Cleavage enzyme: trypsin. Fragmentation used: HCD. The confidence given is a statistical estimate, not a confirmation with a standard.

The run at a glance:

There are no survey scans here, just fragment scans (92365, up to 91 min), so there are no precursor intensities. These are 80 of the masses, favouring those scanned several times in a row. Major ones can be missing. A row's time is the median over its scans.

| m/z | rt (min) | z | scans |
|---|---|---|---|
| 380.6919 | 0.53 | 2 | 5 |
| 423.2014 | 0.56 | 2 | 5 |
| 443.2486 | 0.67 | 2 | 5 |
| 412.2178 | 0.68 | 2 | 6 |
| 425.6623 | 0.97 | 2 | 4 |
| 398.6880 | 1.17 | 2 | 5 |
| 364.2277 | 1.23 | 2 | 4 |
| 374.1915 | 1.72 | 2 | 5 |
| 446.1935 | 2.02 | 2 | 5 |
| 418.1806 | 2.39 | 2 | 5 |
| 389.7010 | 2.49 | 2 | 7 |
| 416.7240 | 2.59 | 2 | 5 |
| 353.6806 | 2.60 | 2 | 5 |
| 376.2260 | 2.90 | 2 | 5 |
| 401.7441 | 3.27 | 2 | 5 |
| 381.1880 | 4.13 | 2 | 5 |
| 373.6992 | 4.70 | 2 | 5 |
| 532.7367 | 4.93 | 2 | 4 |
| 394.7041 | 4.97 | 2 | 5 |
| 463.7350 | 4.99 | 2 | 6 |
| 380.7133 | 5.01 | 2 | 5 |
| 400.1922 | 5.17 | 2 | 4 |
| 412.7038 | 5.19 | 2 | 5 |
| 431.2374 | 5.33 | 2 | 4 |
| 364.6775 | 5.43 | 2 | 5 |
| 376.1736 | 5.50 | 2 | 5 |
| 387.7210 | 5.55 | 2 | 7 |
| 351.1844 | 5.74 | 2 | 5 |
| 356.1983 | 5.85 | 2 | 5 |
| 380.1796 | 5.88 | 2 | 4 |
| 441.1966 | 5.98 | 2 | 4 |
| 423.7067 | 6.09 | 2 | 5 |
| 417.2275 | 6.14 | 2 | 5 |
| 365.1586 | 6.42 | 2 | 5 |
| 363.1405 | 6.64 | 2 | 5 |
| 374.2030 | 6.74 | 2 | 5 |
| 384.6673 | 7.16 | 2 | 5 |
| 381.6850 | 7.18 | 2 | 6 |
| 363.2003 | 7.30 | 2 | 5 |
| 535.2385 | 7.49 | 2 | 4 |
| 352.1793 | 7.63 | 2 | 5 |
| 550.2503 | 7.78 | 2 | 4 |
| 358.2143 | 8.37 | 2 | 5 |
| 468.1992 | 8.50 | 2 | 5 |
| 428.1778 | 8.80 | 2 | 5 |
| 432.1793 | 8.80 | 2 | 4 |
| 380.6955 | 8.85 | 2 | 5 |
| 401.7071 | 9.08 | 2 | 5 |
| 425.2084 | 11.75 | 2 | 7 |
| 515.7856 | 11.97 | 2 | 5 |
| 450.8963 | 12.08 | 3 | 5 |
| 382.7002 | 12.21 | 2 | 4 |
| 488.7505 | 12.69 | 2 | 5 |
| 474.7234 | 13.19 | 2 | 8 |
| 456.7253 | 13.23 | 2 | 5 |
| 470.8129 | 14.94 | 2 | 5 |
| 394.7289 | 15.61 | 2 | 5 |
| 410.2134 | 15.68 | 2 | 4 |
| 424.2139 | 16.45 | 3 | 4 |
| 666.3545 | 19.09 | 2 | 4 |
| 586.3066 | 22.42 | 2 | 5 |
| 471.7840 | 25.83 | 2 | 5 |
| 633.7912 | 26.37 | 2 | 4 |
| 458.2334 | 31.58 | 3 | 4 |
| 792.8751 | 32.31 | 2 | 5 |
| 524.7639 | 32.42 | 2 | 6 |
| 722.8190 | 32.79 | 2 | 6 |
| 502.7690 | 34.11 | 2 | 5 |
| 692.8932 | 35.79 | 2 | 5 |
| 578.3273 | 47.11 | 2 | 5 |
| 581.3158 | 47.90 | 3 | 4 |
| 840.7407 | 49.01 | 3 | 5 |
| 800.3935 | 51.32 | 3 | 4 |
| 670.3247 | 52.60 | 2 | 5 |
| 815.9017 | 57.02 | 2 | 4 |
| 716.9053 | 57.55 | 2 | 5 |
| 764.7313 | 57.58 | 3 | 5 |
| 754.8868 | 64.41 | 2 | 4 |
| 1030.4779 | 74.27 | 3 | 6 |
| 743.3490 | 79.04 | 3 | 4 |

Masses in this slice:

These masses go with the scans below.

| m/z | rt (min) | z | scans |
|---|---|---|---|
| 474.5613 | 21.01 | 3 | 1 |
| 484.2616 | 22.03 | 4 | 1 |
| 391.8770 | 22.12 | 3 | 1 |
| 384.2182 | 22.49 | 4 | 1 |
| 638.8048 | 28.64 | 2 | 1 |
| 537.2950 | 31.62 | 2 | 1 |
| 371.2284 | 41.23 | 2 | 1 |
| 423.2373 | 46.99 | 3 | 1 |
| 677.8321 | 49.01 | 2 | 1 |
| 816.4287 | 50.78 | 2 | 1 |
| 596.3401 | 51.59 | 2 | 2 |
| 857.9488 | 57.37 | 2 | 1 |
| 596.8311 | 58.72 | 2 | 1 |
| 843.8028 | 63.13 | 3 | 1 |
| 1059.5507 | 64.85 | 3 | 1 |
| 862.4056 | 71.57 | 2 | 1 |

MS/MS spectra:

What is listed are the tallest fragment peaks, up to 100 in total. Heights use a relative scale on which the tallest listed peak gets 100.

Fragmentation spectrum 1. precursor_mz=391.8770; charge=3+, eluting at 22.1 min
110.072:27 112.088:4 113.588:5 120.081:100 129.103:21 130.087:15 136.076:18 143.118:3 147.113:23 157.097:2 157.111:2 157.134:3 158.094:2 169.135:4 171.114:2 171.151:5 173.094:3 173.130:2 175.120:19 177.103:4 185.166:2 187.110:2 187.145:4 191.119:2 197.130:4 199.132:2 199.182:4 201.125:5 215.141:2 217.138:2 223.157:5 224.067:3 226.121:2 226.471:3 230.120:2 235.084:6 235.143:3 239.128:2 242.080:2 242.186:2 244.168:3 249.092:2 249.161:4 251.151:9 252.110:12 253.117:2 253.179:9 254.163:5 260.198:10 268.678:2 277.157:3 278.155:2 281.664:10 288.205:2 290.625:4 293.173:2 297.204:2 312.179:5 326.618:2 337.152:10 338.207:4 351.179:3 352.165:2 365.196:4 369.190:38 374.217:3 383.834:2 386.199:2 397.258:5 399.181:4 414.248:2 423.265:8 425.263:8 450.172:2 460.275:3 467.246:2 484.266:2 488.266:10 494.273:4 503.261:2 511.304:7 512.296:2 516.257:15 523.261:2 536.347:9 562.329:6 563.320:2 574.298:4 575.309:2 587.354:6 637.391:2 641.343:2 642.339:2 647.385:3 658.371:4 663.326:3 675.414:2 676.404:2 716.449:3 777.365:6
Possible sequences: {"RPDFFNHLK": "confident"}
Peaks accounted for:
- F immonium, 120.081
- b3, 369.190
- H immonium, 110.072
- y1, 147.113
- y1-H2O, 129.103
- b4, 516.257
- y1-NH3, 130.087
- internal NH, 252.110
- a4, 488.266
- y2, 260.198
- internal HL, 251.151
- y4, 511.304
- b6, 777.365
- y3, 397.258
- internal HL-CO, 223.157
- b2, 254.163
- internal FNH, 399.181
- internal NHL, 365.196
- y4-NH3, 494.273
- R-NH3 immonium, 112.088
- y5, 658.371
- b5, 663.326
- b3-H2O, 351.179
- b3-NH3, 352.165
- y3²⁺, 199.132
- y2-H2O, 242.186
- y5-NH3, 641.343
- parent-NH3³⁺, 386.199

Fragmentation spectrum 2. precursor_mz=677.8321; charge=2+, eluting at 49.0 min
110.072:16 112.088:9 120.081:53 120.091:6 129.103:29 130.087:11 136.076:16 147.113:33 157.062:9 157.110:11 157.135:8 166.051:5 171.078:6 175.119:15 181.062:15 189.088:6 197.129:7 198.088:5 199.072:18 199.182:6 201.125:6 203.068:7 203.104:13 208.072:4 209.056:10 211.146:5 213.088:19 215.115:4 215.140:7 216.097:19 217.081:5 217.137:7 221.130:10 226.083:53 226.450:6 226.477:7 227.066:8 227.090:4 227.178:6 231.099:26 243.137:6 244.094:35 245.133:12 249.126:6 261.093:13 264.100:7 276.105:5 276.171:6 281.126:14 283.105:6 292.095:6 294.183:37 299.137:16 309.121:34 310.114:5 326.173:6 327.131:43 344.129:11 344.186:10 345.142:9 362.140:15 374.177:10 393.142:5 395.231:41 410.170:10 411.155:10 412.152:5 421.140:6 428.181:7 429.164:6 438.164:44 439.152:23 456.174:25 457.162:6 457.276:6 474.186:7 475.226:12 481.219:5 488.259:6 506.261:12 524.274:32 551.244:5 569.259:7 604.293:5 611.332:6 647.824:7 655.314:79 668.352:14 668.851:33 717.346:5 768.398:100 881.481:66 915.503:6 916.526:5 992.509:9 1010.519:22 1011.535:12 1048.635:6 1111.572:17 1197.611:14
Possible sequences: {"ENTEIIMETFK": "confident"}
Peaks accounted for:
- y6, 768.398
- y5, 655.314
- y7, 881.481
- F immonium, 120.081
- b2-H2O, 226.083
- b3-H2O, 327.131
- y3, 395.231
- y2, 294.183
- b2, 244.094
- y1, 147.113
- y4, 524.274
- y1-H2O, 129.103
- internal TE, 231.099
- b4-H2O, 456.174
- y8, 1010.519
- a2, 216.097
- internal TE-H2O, 213.088
- y9, 1111.572
- internal MET, 362.140
- internal ME, 261.093
- internal TE-CO, 203.104
- y4-H2O, 506.261
- internal IM, 245.133
- internal IMET, 475.226
- y1-NH3, 130.087
- internal MET-H2O, 344.129
- internal IME, 374.177
- internal TF-CO, 221.130
- y8-H2O, 992.509
- b3, 345.142
- b2-NH3, 227.066
- internal IM-CO, 217.137
- internal EI-CO, 215.140
- b5-H2O, 569.259
- b4, 474.186
- internal EI, 243.137
- y2-H2O, 276.171
- internal II, 227.178
- internal TF, 249.126
- b4-NH3, 457.162
- internal II-CO, 199.182

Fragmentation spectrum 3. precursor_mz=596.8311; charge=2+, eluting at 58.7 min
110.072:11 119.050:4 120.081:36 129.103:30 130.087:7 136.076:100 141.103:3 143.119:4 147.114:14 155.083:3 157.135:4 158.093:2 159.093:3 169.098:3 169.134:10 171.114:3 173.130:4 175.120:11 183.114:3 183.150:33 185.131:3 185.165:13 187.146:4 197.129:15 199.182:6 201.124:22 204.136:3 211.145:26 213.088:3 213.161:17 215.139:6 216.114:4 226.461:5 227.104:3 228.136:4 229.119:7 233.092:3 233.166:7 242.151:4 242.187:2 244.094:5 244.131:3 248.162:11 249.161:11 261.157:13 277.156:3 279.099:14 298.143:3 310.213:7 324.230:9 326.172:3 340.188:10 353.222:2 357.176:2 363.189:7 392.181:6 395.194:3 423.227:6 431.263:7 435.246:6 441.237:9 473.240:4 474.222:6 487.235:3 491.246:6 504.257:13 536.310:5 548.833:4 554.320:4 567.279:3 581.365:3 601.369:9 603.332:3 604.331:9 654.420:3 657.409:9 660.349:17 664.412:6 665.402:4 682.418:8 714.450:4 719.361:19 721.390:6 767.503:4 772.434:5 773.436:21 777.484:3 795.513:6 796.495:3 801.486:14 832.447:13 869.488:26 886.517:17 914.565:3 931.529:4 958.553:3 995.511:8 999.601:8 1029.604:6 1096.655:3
Possible sequences: {"YN(+0.98)LSLGLGLNK": "confident"}
Peaks accounted for:
- Y immonium, 136.076
- y1-H2O, 129.103
- y1, 147.114
- y8, 801.486
- b2, 279.099
- y2, 261.157
- y6, 601.369
- y1-NH3, 130.087
- y4, 431.263
- y10, 1029.604
- b3, 392.181
- y7, 714.450
- internal GLG, 228.136
- y9, 914.565
- y2-NH3, 244.131

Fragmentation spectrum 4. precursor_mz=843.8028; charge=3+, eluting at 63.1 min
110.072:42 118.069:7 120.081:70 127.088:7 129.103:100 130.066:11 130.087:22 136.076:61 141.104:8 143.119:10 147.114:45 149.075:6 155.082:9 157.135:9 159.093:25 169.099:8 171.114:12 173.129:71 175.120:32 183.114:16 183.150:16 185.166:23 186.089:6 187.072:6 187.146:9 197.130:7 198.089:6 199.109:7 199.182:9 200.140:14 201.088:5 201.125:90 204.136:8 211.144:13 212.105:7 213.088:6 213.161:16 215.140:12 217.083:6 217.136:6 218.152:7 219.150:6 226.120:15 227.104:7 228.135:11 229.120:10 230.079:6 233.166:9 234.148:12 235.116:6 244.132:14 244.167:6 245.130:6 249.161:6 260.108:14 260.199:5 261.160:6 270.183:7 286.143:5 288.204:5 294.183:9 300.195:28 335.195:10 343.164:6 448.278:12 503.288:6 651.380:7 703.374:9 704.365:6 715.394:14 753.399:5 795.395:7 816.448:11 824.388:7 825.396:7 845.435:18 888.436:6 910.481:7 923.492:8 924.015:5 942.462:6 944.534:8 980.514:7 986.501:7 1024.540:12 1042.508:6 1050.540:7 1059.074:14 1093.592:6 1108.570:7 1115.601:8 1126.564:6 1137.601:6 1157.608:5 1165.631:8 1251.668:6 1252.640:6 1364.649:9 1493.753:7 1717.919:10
Possible sequences: {"TVVLGVDKPGAQLNLNSFEVLTSK": "confident"}
Peaks accounted for:
- y1-H2O, 129.103
- b2, 201.125
- a2, 173.129
- F immonium, 120.081
- y1, 147.114
- b3, 300.195
- y3-H2O²⁺, 159.093
- y1-NH3, 130.087
- b2-H2O, 183.114
- internal PGA, 226.120
- y20²⁺, 1059.074
- y4, 448.278
- y2, 234.148
- y9, 1024.540
- y16, 1717.919
- y3, 335.195
- y21²⁺, 1115.601
- internal VLG, 270.183
- y20-NH3²⁺, 1050.540
- y8, 910.481
- y11, 1251.668
- y10, 1137.601

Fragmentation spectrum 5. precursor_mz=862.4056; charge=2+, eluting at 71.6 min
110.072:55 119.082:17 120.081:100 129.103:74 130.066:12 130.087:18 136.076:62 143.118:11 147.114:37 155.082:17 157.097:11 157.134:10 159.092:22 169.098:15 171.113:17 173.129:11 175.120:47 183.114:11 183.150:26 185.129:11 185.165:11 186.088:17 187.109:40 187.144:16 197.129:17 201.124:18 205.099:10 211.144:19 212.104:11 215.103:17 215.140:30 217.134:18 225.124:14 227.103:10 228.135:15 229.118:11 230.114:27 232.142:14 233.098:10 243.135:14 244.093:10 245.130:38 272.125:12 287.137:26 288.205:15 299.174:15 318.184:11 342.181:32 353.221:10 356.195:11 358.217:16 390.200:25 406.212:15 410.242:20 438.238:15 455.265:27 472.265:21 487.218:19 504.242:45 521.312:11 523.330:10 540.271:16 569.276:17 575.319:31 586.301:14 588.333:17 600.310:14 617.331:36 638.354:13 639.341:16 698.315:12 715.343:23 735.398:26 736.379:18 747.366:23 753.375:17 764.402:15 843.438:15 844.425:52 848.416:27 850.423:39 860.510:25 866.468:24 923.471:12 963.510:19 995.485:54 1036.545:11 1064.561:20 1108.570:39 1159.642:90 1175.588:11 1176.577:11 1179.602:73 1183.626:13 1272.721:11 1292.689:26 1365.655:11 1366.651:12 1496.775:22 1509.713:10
Possible sequences: {"DVGSGEDTIDFGWIGR": "probable"}
Peaks accounted for:
- F immonium, 120.081
- y10, 1179.602
- y1, 175.120
- a2, 187.109
- y7, 850.423
- y6, 735.398
- W immonium, 159.092
- y9, 1064.561
- y8, 963.510
- b2, 215.103
- y5, 588.333
- y2, 232.142
- y12 M+1, 1366.651
- b3, 272.125
- y12, 1365.655
- y14, 1509.713

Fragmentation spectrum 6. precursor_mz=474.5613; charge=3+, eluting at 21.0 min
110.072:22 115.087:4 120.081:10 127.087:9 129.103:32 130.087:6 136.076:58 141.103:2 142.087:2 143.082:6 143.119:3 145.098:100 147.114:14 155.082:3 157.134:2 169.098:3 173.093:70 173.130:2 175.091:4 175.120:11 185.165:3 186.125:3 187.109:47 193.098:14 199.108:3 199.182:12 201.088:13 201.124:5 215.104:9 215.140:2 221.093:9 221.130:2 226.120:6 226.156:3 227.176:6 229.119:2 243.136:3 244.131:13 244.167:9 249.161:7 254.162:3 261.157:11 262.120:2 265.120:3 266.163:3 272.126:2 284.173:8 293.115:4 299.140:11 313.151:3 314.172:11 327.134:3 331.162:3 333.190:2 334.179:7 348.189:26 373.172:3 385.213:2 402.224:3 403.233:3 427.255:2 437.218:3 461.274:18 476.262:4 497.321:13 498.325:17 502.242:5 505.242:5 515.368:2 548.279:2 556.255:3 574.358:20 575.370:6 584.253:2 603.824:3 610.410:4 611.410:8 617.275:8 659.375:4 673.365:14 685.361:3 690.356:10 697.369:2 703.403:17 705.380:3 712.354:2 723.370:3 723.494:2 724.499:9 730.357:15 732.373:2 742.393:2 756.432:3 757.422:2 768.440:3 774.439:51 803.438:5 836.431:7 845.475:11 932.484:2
Possible sequences: {"YYYEIGKGDSAR": "probable"}
Peaks accounted for:
- Y immonium, 136.076
- a2, 299.140
- y1, 175.120
- y7, 690.356
- y5, 505.242
- y8, 803.438
- b2, 327.134
- y8²⁺, 402.224
- y9, 932.484
- y3, 333.190
- y10²⁺, 548.279

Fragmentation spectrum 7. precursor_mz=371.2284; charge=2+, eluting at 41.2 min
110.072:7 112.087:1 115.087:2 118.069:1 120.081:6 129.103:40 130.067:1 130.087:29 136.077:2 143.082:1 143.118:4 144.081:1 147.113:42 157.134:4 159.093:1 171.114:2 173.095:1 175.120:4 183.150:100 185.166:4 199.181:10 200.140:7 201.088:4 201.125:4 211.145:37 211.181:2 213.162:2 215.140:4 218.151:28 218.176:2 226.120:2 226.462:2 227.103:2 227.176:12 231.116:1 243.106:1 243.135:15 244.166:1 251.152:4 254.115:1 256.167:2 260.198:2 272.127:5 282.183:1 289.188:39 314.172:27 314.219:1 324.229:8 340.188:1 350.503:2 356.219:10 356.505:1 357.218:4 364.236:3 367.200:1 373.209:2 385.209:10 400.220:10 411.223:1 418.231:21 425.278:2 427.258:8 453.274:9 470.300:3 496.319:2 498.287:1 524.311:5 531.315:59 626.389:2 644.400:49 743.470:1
Possible sequences: {"LPLEAAK": "possible", "PIIEAAK": "unlikely"}
Peaks accounted for under the best match:
- a2, 183.150
- y5, 531.315
- y1, 147.113
- y1-H2O, 129.103
- y3, 289.188
- b2, 211.145
- y1-NH3, 130.087
- y2, 218.151
- internal LEA, 314.172
- y4, 418.231
- internal LE, 243.135
- internal LEAA, 385.209
- y4-H2O, 400.220
- b4, 453.274
- b3, 324.229
- y2-H2O, 200.140
- internal EAA, 272.127
- b5, 524.311
- internal EA, 201.088
- internal LE-CO, 215.140
- y2-NH3, 201.125
- a5, 496.319
- internal AA-CO, 115.087
- a4, 425.278
- internal PLE, 340.188
- internal EA-CO, 173.095
- internal EAA-H2O, 254.115
- internal AA, 143.082
- internal PLEA, 411.223

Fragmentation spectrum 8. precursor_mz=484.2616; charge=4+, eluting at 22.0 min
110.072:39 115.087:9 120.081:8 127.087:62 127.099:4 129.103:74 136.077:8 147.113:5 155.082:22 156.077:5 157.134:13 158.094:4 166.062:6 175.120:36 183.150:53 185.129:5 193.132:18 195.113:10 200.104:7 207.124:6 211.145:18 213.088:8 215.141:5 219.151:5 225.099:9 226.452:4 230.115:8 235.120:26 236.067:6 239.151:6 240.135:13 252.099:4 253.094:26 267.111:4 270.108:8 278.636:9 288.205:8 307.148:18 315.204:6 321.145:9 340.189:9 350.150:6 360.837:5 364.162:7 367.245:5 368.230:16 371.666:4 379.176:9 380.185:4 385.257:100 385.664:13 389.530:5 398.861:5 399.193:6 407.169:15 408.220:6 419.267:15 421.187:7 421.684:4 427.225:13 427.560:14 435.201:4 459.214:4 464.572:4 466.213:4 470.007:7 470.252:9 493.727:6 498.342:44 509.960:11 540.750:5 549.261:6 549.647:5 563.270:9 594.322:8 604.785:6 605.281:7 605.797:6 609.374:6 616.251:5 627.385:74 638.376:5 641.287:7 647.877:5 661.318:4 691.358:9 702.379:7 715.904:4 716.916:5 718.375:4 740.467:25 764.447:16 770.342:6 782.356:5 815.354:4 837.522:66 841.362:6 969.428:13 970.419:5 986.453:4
Possible sequences: {"GPEHPHEAQKPVELPIR": "confident"}
Peaks accounted for:
- y3, 385.257
- y5, 627.385
- a2, 127.087
- y4, 498.342
- H immonium, 110.072
- y1, 175.120
- b2, 155.082
- y3²⁺, 193.132
- y3-NH3, 368.230
- internal ELP, 340.189
- internal PHEAQK, 691.358
- y2, 288.205
- b4, 421.187
- y16⁴⁺, 470.007
- internal PEH, 364.162
- y5-H2O, 609.374
- y3-H2O, 367.245
- y1-NH3, 158.094
- internal PHEA, 435.201

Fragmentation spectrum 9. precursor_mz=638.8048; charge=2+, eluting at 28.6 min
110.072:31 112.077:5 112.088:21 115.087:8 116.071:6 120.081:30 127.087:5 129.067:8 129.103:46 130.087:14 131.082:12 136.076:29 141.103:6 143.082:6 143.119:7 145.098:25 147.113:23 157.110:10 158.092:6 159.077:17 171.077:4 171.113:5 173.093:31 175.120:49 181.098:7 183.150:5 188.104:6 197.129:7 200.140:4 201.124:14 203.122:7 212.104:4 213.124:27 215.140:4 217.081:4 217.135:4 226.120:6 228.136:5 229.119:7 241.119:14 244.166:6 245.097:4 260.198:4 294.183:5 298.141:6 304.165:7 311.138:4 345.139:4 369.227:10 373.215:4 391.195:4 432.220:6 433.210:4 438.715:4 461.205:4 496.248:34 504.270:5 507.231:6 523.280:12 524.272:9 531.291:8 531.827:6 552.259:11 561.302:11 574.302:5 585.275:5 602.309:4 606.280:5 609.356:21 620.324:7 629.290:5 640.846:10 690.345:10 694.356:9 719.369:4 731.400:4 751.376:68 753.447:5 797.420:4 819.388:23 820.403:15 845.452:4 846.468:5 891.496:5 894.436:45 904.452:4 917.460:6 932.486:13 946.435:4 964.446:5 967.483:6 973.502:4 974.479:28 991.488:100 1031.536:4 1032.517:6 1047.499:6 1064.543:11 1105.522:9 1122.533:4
Possible sequences: {"AGTDIEEGLSER": "probable"}
Peaks accounted for:
- y1, 175.120
- y7, 819.388
- R-NH3 immonium, 112.088
- y5, 561.302
- y1-H2O, 157.110
- y6, 690.345
- b2, 129.067
- y2, 304.165
- y9, 1047.499
- y1-NH3, 158.092
- b4, 345.139
- y3, 391.195
- b3-H2O, 212.104

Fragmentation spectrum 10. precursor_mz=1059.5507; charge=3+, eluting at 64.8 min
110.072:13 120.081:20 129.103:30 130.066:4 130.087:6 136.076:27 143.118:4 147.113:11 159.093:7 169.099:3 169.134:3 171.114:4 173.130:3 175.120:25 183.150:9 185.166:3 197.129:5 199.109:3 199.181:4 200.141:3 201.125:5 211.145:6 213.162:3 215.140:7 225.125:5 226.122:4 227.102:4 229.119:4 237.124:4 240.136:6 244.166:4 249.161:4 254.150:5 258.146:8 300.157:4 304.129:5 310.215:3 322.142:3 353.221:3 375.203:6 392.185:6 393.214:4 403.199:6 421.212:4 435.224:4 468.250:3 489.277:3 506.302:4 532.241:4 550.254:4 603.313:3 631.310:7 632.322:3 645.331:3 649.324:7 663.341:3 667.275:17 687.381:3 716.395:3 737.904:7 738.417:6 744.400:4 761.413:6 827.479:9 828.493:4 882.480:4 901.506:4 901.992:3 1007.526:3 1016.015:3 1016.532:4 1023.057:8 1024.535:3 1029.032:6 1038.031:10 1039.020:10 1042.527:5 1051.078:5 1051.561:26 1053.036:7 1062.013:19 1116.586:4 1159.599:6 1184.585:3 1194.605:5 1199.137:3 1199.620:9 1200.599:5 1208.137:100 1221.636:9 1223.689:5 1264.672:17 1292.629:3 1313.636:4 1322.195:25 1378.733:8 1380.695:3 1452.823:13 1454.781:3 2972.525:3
Possible sequences: {"VGTYIDLPSEGPAIIEGSRPPPGWPSAGSIR": "probable"}
Peaks accounted for:
- y24²⁺, 1208.137
- a2, 129.103
- Y immonium, 136.076
- y21²⁺, 1051.561
- y26²⁺, 1322.195
- y1, 175.120
- y25²⁺, 1264.672
- y24-NH3²⁺, 1199.620
- internal LP-CO, 183.150
- y12, 1221.636
- y27²⁺, 1378.733
- b3, 258.146
- y20²⁺, 1023.057
- b6, 649.324
- b6-H2O, 631.310
- W immonium, 159.093
- y23²⁺, 1159.599
- internal LP, 211.145
- y15²⁺, 761.413
- b3-H2O, 240.136
- internal YID, 392.185
- b4-H2O, 403.199
- internal SI, 201.125
- internal GTY-H2O, 304.129
- a4, 393.214
- internal IEG, 300.157
- b4, 421.212
- b7-H2O, 744.400
- internal ID, 229.119
- internal GTYI, 435.224
- internal GPA, 226.122
- y17²⁺, 882.480
- y24-H2O²⁺, 1199.137
- y29³⁺, 1007.526
- internal PPPGWP, 632.322
- internal PA, 169.099
- internal SI-CO, 173.130
- internal GTY, 322.142
- y7, 687.381

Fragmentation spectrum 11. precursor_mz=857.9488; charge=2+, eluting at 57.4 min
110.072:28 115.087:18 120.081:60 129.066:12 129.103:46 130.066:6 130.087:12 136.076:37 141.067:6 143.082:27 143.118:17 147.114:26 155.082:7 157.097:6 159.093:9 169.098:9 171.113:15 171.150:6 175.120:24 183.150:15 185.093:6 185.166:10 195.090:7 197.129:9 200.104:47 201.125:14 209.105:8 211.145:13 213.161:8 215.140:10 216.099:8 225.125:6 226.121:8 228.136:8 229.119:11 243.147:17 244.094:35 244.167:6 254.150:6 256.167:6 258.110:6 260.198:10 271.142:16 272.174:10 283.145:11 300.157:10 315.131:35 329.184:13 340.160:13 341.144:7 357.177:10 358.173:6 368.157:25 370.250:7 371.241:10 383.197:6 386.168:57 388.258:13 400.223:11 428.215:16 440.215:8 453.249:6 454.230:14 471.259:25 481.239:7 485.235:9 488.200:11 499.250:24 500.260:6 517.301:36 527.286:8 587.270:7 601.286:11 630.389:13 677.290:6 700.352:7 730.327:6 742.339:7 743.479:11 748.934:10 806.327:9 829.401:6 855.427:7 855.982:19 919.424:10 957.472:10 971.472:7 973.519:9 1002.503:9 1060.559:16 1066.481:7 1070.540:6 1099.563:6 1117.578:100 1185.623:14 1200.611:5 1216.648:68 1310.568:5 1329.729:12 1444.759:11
Possible sequences: {"AAGADIVGSDDLIEQIK": "confident"}
Peaks accounted for:
- y10, 1117.578
- y11, 1216.648
- b5, 386.168
- b3, 200.104
- y1-H2O, 129.103
- y4, 517.301
- internal AGAD, 315.131
- internal GAD, 244.094
- b2, 143.082
- y1, 147.114
- a6, 471.259
- b5-H2O, 368.157
- b6, 499.250
- a2, 115.087
- a4, 243.147
- y9, 1060.559
- b4, 271.142
- y3, 388.258
- y5, 630.389
- y12, 1329.729
- y1-NH3, 130.087
- y13, 1444.759
- y6, 743.479
- internal GADI, 357.177
- y2, 260.198
- internal ADI, 300.157
- y8, 973.519
- b6-H2O, 481.239
- y3-H2O, 370.250
- y10-H2O, 1099.563
- a5, 358.173

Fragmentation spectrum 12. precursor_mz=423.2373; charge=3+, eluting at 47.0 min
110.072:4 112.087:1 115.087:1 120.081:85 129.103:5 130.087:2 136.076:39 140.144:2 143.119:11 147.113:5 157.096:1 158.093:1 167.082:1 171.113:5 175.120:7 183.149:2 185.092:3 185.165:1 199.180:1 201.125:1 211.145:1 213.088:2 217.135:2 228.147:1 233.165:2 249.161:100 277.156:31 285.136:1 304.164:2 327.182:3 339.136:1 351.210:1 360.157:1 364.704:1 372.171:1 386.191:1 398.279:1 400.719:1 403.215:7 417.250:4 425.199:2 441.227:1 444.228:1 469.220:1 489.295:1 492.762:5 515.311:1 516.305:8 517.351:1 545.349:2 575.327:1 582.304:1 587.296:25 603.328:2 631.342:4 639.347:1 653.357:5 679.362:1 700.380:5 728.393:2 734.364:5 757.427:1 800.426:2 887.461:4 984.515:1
Possible sequences: {"AVIPSFHLPMR": "confident"}
Peaks accounted for:
- F immonium, 120.081
- a2, 143.119
- y4, 516.305
- y1, 175.120
- y3, 403.215
- b2, 171.113
- y8²⁺, 492.762
- y5, 653.357
- H immonium, 110.072
- y7, 887.461
- y5²⁺, 327.182
- y6, 800.426
- y6²⁺, 400.719
- R-NH3 immonium, 112.087
- y7²⁺, 444.228
- internal SFH, 372.171
- y1-NH3, 158.093
- internal PSFHLP, 679.362
- internal PSFH, 469.220
- y8, 984.515
- internal PSFHL, 582.304
- y3-NH3, 386.191

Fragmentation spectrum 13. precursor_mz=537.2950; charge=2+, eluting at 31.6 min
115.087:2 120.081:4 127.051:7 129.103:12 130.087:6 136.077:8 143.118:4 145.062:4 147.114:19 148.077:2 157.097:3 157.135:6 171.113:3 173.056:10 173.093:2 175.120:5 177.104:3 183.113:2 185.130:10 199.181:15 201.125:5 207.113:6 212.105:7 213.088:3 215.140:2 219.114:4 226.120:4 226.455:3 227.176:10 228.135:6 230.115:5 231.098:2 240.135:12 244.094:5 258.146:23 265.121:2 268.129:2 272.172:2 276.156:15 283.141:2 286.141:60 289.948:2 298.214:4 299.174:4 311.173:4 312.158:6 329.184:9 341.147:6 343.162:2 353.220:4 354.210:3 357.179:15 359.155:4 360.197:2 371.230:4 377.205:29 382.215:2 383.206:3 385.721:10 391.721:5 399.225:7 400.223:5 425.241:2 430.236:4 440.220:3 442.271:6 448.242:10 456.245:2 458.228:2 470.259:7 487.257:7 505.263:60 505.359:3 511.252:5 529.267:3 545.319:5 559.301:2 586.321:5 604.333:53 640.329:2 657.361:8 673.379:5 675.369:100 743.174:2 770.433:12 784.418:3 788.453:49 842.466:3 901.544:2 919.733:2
Possible sequences: {"GDILAVGATEK": "confident"}
Peaks accounted for:
- y7, 675.369
- b3, 286.141
- y5, 505.263
- y6, 604.333
- y8, 788.453
- y3, 377.205
- a3, 258.146
- y1, 147.114
- internal IL-CO, 199.181
- y2, 276.156
- y1-H2O, 129.103
- y4, 448.242
- internal LA, 185.130
- internal IL, 227.176
- b2, 173.056
- y7-H2O²⁺, 329.184
- y7-H2O, 657.361
- b4, 399.225
- internal GAT-H2O, 212.105
- y5-H2O, 487.257
- b5, 470.259
- y9-H2O²⁺, 442.271
- y1-NH3, 130.087
- internal AVG, 228.135
- internal LA-CO, 157.135
- internal GAT, 230.115
- y6-H2O, 586.321
- internal AVGA, 299.174
- a4, 371.230
- a2, 145.062
- internal ILA, 298.214
- internal AV-CO, 143.118
- internal GATE, 359.155
- y4-H2O, 430.236
- internal VG, 157.097
- internal AV, 171.113
- internal TE-H2O, 213.088
- internal TE, 231.098
- y9, 901.544
- internal AT, 173.093
- b3-H2O, 268.129

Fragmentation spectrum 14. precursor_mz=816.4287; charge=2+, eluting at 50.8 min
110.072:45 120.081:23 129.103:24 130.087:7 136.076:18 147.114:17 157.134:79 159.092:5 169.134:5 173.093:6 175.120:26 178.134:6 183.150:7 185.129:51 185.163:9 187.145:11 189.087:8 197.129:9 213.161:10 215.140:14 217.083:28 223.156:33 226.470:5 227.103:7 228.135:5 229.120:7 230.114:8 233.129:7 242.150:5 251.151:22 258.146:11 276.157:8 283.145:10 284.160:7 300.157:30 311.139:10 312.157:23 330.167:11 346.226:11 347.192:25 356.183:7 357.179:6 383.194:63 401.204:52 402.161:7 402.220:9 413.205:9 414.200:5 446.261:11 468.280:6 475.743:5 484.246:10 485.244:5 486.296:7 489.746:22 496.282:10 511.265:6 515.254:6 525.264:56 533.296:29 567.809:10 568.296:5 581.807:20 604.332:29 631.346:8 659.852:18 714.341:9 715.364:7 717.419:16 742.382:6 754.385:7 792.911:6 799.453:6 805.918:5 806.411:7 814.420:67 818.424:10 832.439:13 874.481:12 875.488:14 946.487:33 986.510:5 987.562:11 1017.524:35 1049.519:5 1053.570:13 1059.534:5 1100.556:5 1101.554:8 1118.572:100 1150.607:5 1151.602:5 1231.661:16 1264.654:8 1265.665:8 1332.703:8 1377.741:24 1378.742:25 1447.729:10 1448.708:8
Possible sequences: {"AIDTITANDIASVAEK": "likely"}
Peaks accounted for:
- y11, 1118.572
- a2, 157.134
- b4-H2O, 383.194
- b4, 401.204
- b2, 185.129
- y10, 1017.524
- y9, 946.487
- b3, 300.157
- y6, 604.332
- y5, 533.296
- internal DT, 217.083
- y3, 347.192
- y1-H2O, 129.103
- y1, 147.114
- y7, 717.419
- y12, 1231.661
- internal TI, 215.140
- y8, 832.439
- internal TI-CO, 187.145
- y2-H2O, 258.146
- y3-NH3, 330.167
- y4, 446.261
- b5-H2O, 496.282
- y14, 1447.729
- internal TI-H2O, 197.129
- y11-NH3, 1101.554
- y2, 276.157
- y13, 1332.703
- internal DT-CO, 189.087
- y14-H2O²⁺, 715.364
- internal TAND, 402.161
- y1-NH3, 130.087
- internal ID, 229.120
- internal TA, 173.093
- internal ANDI, 414.200
- y11-H2O, 1100.556

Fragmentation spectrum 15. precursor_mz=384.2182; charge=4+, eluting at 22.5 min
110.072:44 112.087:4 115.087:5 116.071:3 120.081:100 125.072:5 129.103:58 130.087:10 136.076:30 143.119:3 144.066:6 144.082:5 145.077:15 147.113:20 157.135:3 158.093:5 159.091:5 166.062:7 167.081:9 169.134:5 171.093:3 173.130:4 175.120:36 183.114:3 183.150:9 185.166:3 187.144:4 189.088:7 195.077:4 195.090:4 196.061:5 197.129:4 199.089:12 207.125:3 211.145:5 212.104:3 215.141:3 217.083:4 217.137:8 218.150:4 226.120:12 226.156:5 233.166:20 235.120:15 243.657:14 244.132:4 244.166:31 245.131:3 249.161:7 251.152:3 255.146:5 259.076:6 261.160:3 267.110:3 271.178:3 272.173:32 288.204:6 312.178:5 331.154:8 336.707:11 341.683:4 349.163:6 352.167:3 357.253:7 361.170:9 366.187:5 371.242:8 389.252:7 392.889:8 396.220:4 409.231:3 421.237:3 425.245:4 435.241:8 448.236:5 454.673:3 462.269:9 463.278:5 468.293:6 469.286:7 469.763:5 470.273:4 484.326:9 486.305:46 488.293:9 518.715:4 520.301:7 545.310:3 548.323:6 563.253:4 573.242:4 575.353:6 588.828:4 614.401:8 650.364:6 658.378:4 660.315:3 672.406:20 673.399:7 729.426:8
Possible sequences: {"FLPHGGPVDKPTIR": "confident"}
Peaks accounted for:
- F immonium, 120.081
- y4, 486.305
- H immonium, 110.072
- y1, 175.120
- a2, 233.166
- y4²⁺, 243.657
- y6, 729.426
- y3-H2O, 371.242
- y5, 614.401
- y11³⁺, 392.889
- y3, 389.252
- y10²⁺, 520.301
- y4-H2O, 468.293
- internal PHGG, 349.163
- y2, 288.204
- y1-NH3, 158.093
- y8²⁺, 463.278
- y11²⁺, 588.828
- R-NH3 immonium, 112.087
- y12³⁺, 425.245
- y2-NH3, 271.178
- b2, 261.160
- internal GGP, 212.104

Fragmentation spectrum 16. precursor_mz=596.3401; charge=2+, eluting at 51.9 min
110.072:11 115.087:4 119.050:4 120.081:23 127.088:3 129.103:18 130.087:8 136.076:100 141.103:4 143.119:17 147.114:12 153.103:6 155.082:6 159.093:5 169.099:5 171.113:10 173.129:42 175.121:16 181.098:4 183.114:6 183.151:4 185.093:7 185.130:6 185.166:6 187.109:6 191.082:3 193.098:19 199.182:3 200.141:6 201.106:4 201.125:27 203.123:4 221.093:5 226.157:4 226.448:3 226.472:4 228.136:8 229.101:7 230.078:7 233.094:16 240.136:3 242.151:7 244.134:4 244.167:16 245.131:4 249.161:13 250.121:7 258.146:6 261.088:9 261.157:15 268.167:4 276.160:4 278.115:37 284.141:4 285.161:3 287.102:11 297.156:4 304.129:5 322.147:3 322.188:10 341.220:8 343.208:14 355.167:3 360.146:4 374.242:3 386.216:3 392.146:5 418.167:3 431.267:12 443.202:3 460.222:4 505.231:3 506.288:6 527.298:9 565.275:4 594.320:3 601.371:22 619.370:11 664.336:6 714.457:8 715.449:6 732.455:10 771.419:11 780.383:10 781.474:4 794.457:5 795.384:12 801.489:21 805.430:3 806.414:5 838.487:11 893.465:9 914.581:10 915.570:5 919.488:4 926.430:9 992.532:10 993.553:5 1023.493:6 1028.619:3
Relative to scan 3, the neutral mass is about 0.98 Da lighter. The peaks in common include that scan's y1, y2, y4, y6, y7, y8 and y9. Moved by the same mass: scan 3's b2 to 278.115, y10 to 1028.619.
Possible sequences: {"YNLSLGLGLNK": "confident"}
Peaks accounted for:
- Y immonium, 136.076
- b2, 278.115
- y6, 601.371
- y8, 801.489
- y1-H2O, 129.103
- y2, 261.157
- y1, 147.114
- y4, 431.267
- y9, 914.581
- b2-NH3, 261.088
- y7, 714.457
- y1-NH3, 130.087
- internal GLG, 228.136
- internal LGLG, 341.220
- a2, 250.121
- internal SLG, 258.146
- y2-NH3, 244.134
- b4-H2O, 460.222
- y10, 1028.619
- internal SLG-H2O, 240.136
- y3, 374.242

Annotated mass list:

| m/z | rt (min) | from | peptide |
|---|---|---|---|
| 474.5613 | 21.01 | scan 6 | YYYEIGKGDSAR |
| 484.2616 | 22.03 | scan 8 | GPEHPHEAQKPVELPIR |
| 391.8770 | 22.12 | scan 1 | RPDFFNHLK |
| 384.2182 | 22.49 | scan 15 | FLPHGGPVDKPTIR |
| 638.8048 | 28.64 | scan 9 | AGTDIEEGLSER |
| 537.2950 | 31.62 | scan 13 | GDILAVGATEK |
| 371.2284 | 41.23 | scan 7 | LPLEAAK (only a guess) |
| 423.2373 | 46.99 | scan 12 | AVIPSFHLPMR |
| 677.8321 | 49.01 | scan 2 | ENTEIIMETFK |
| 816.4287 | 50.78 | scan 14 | AIDTITANDIASVAEK (uncertain) |
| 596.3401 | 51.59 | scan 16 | YNLSLGLGLNK |
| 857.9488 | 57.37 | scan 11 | AAGADIVGSDDLIEQIK |
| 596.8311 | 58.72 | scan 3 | YN(+0.98)LSLGLGLNK |
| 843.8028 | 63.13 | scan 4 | TVVLGVDKPGAQLNLNSFEVLTSK |
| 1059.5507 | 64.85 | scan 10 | VGTYIDLPSEGPAIIEGSRPPPGWPSAGSIR |
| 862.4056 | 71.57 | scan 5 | DVGSGEDTIDFGWIGR |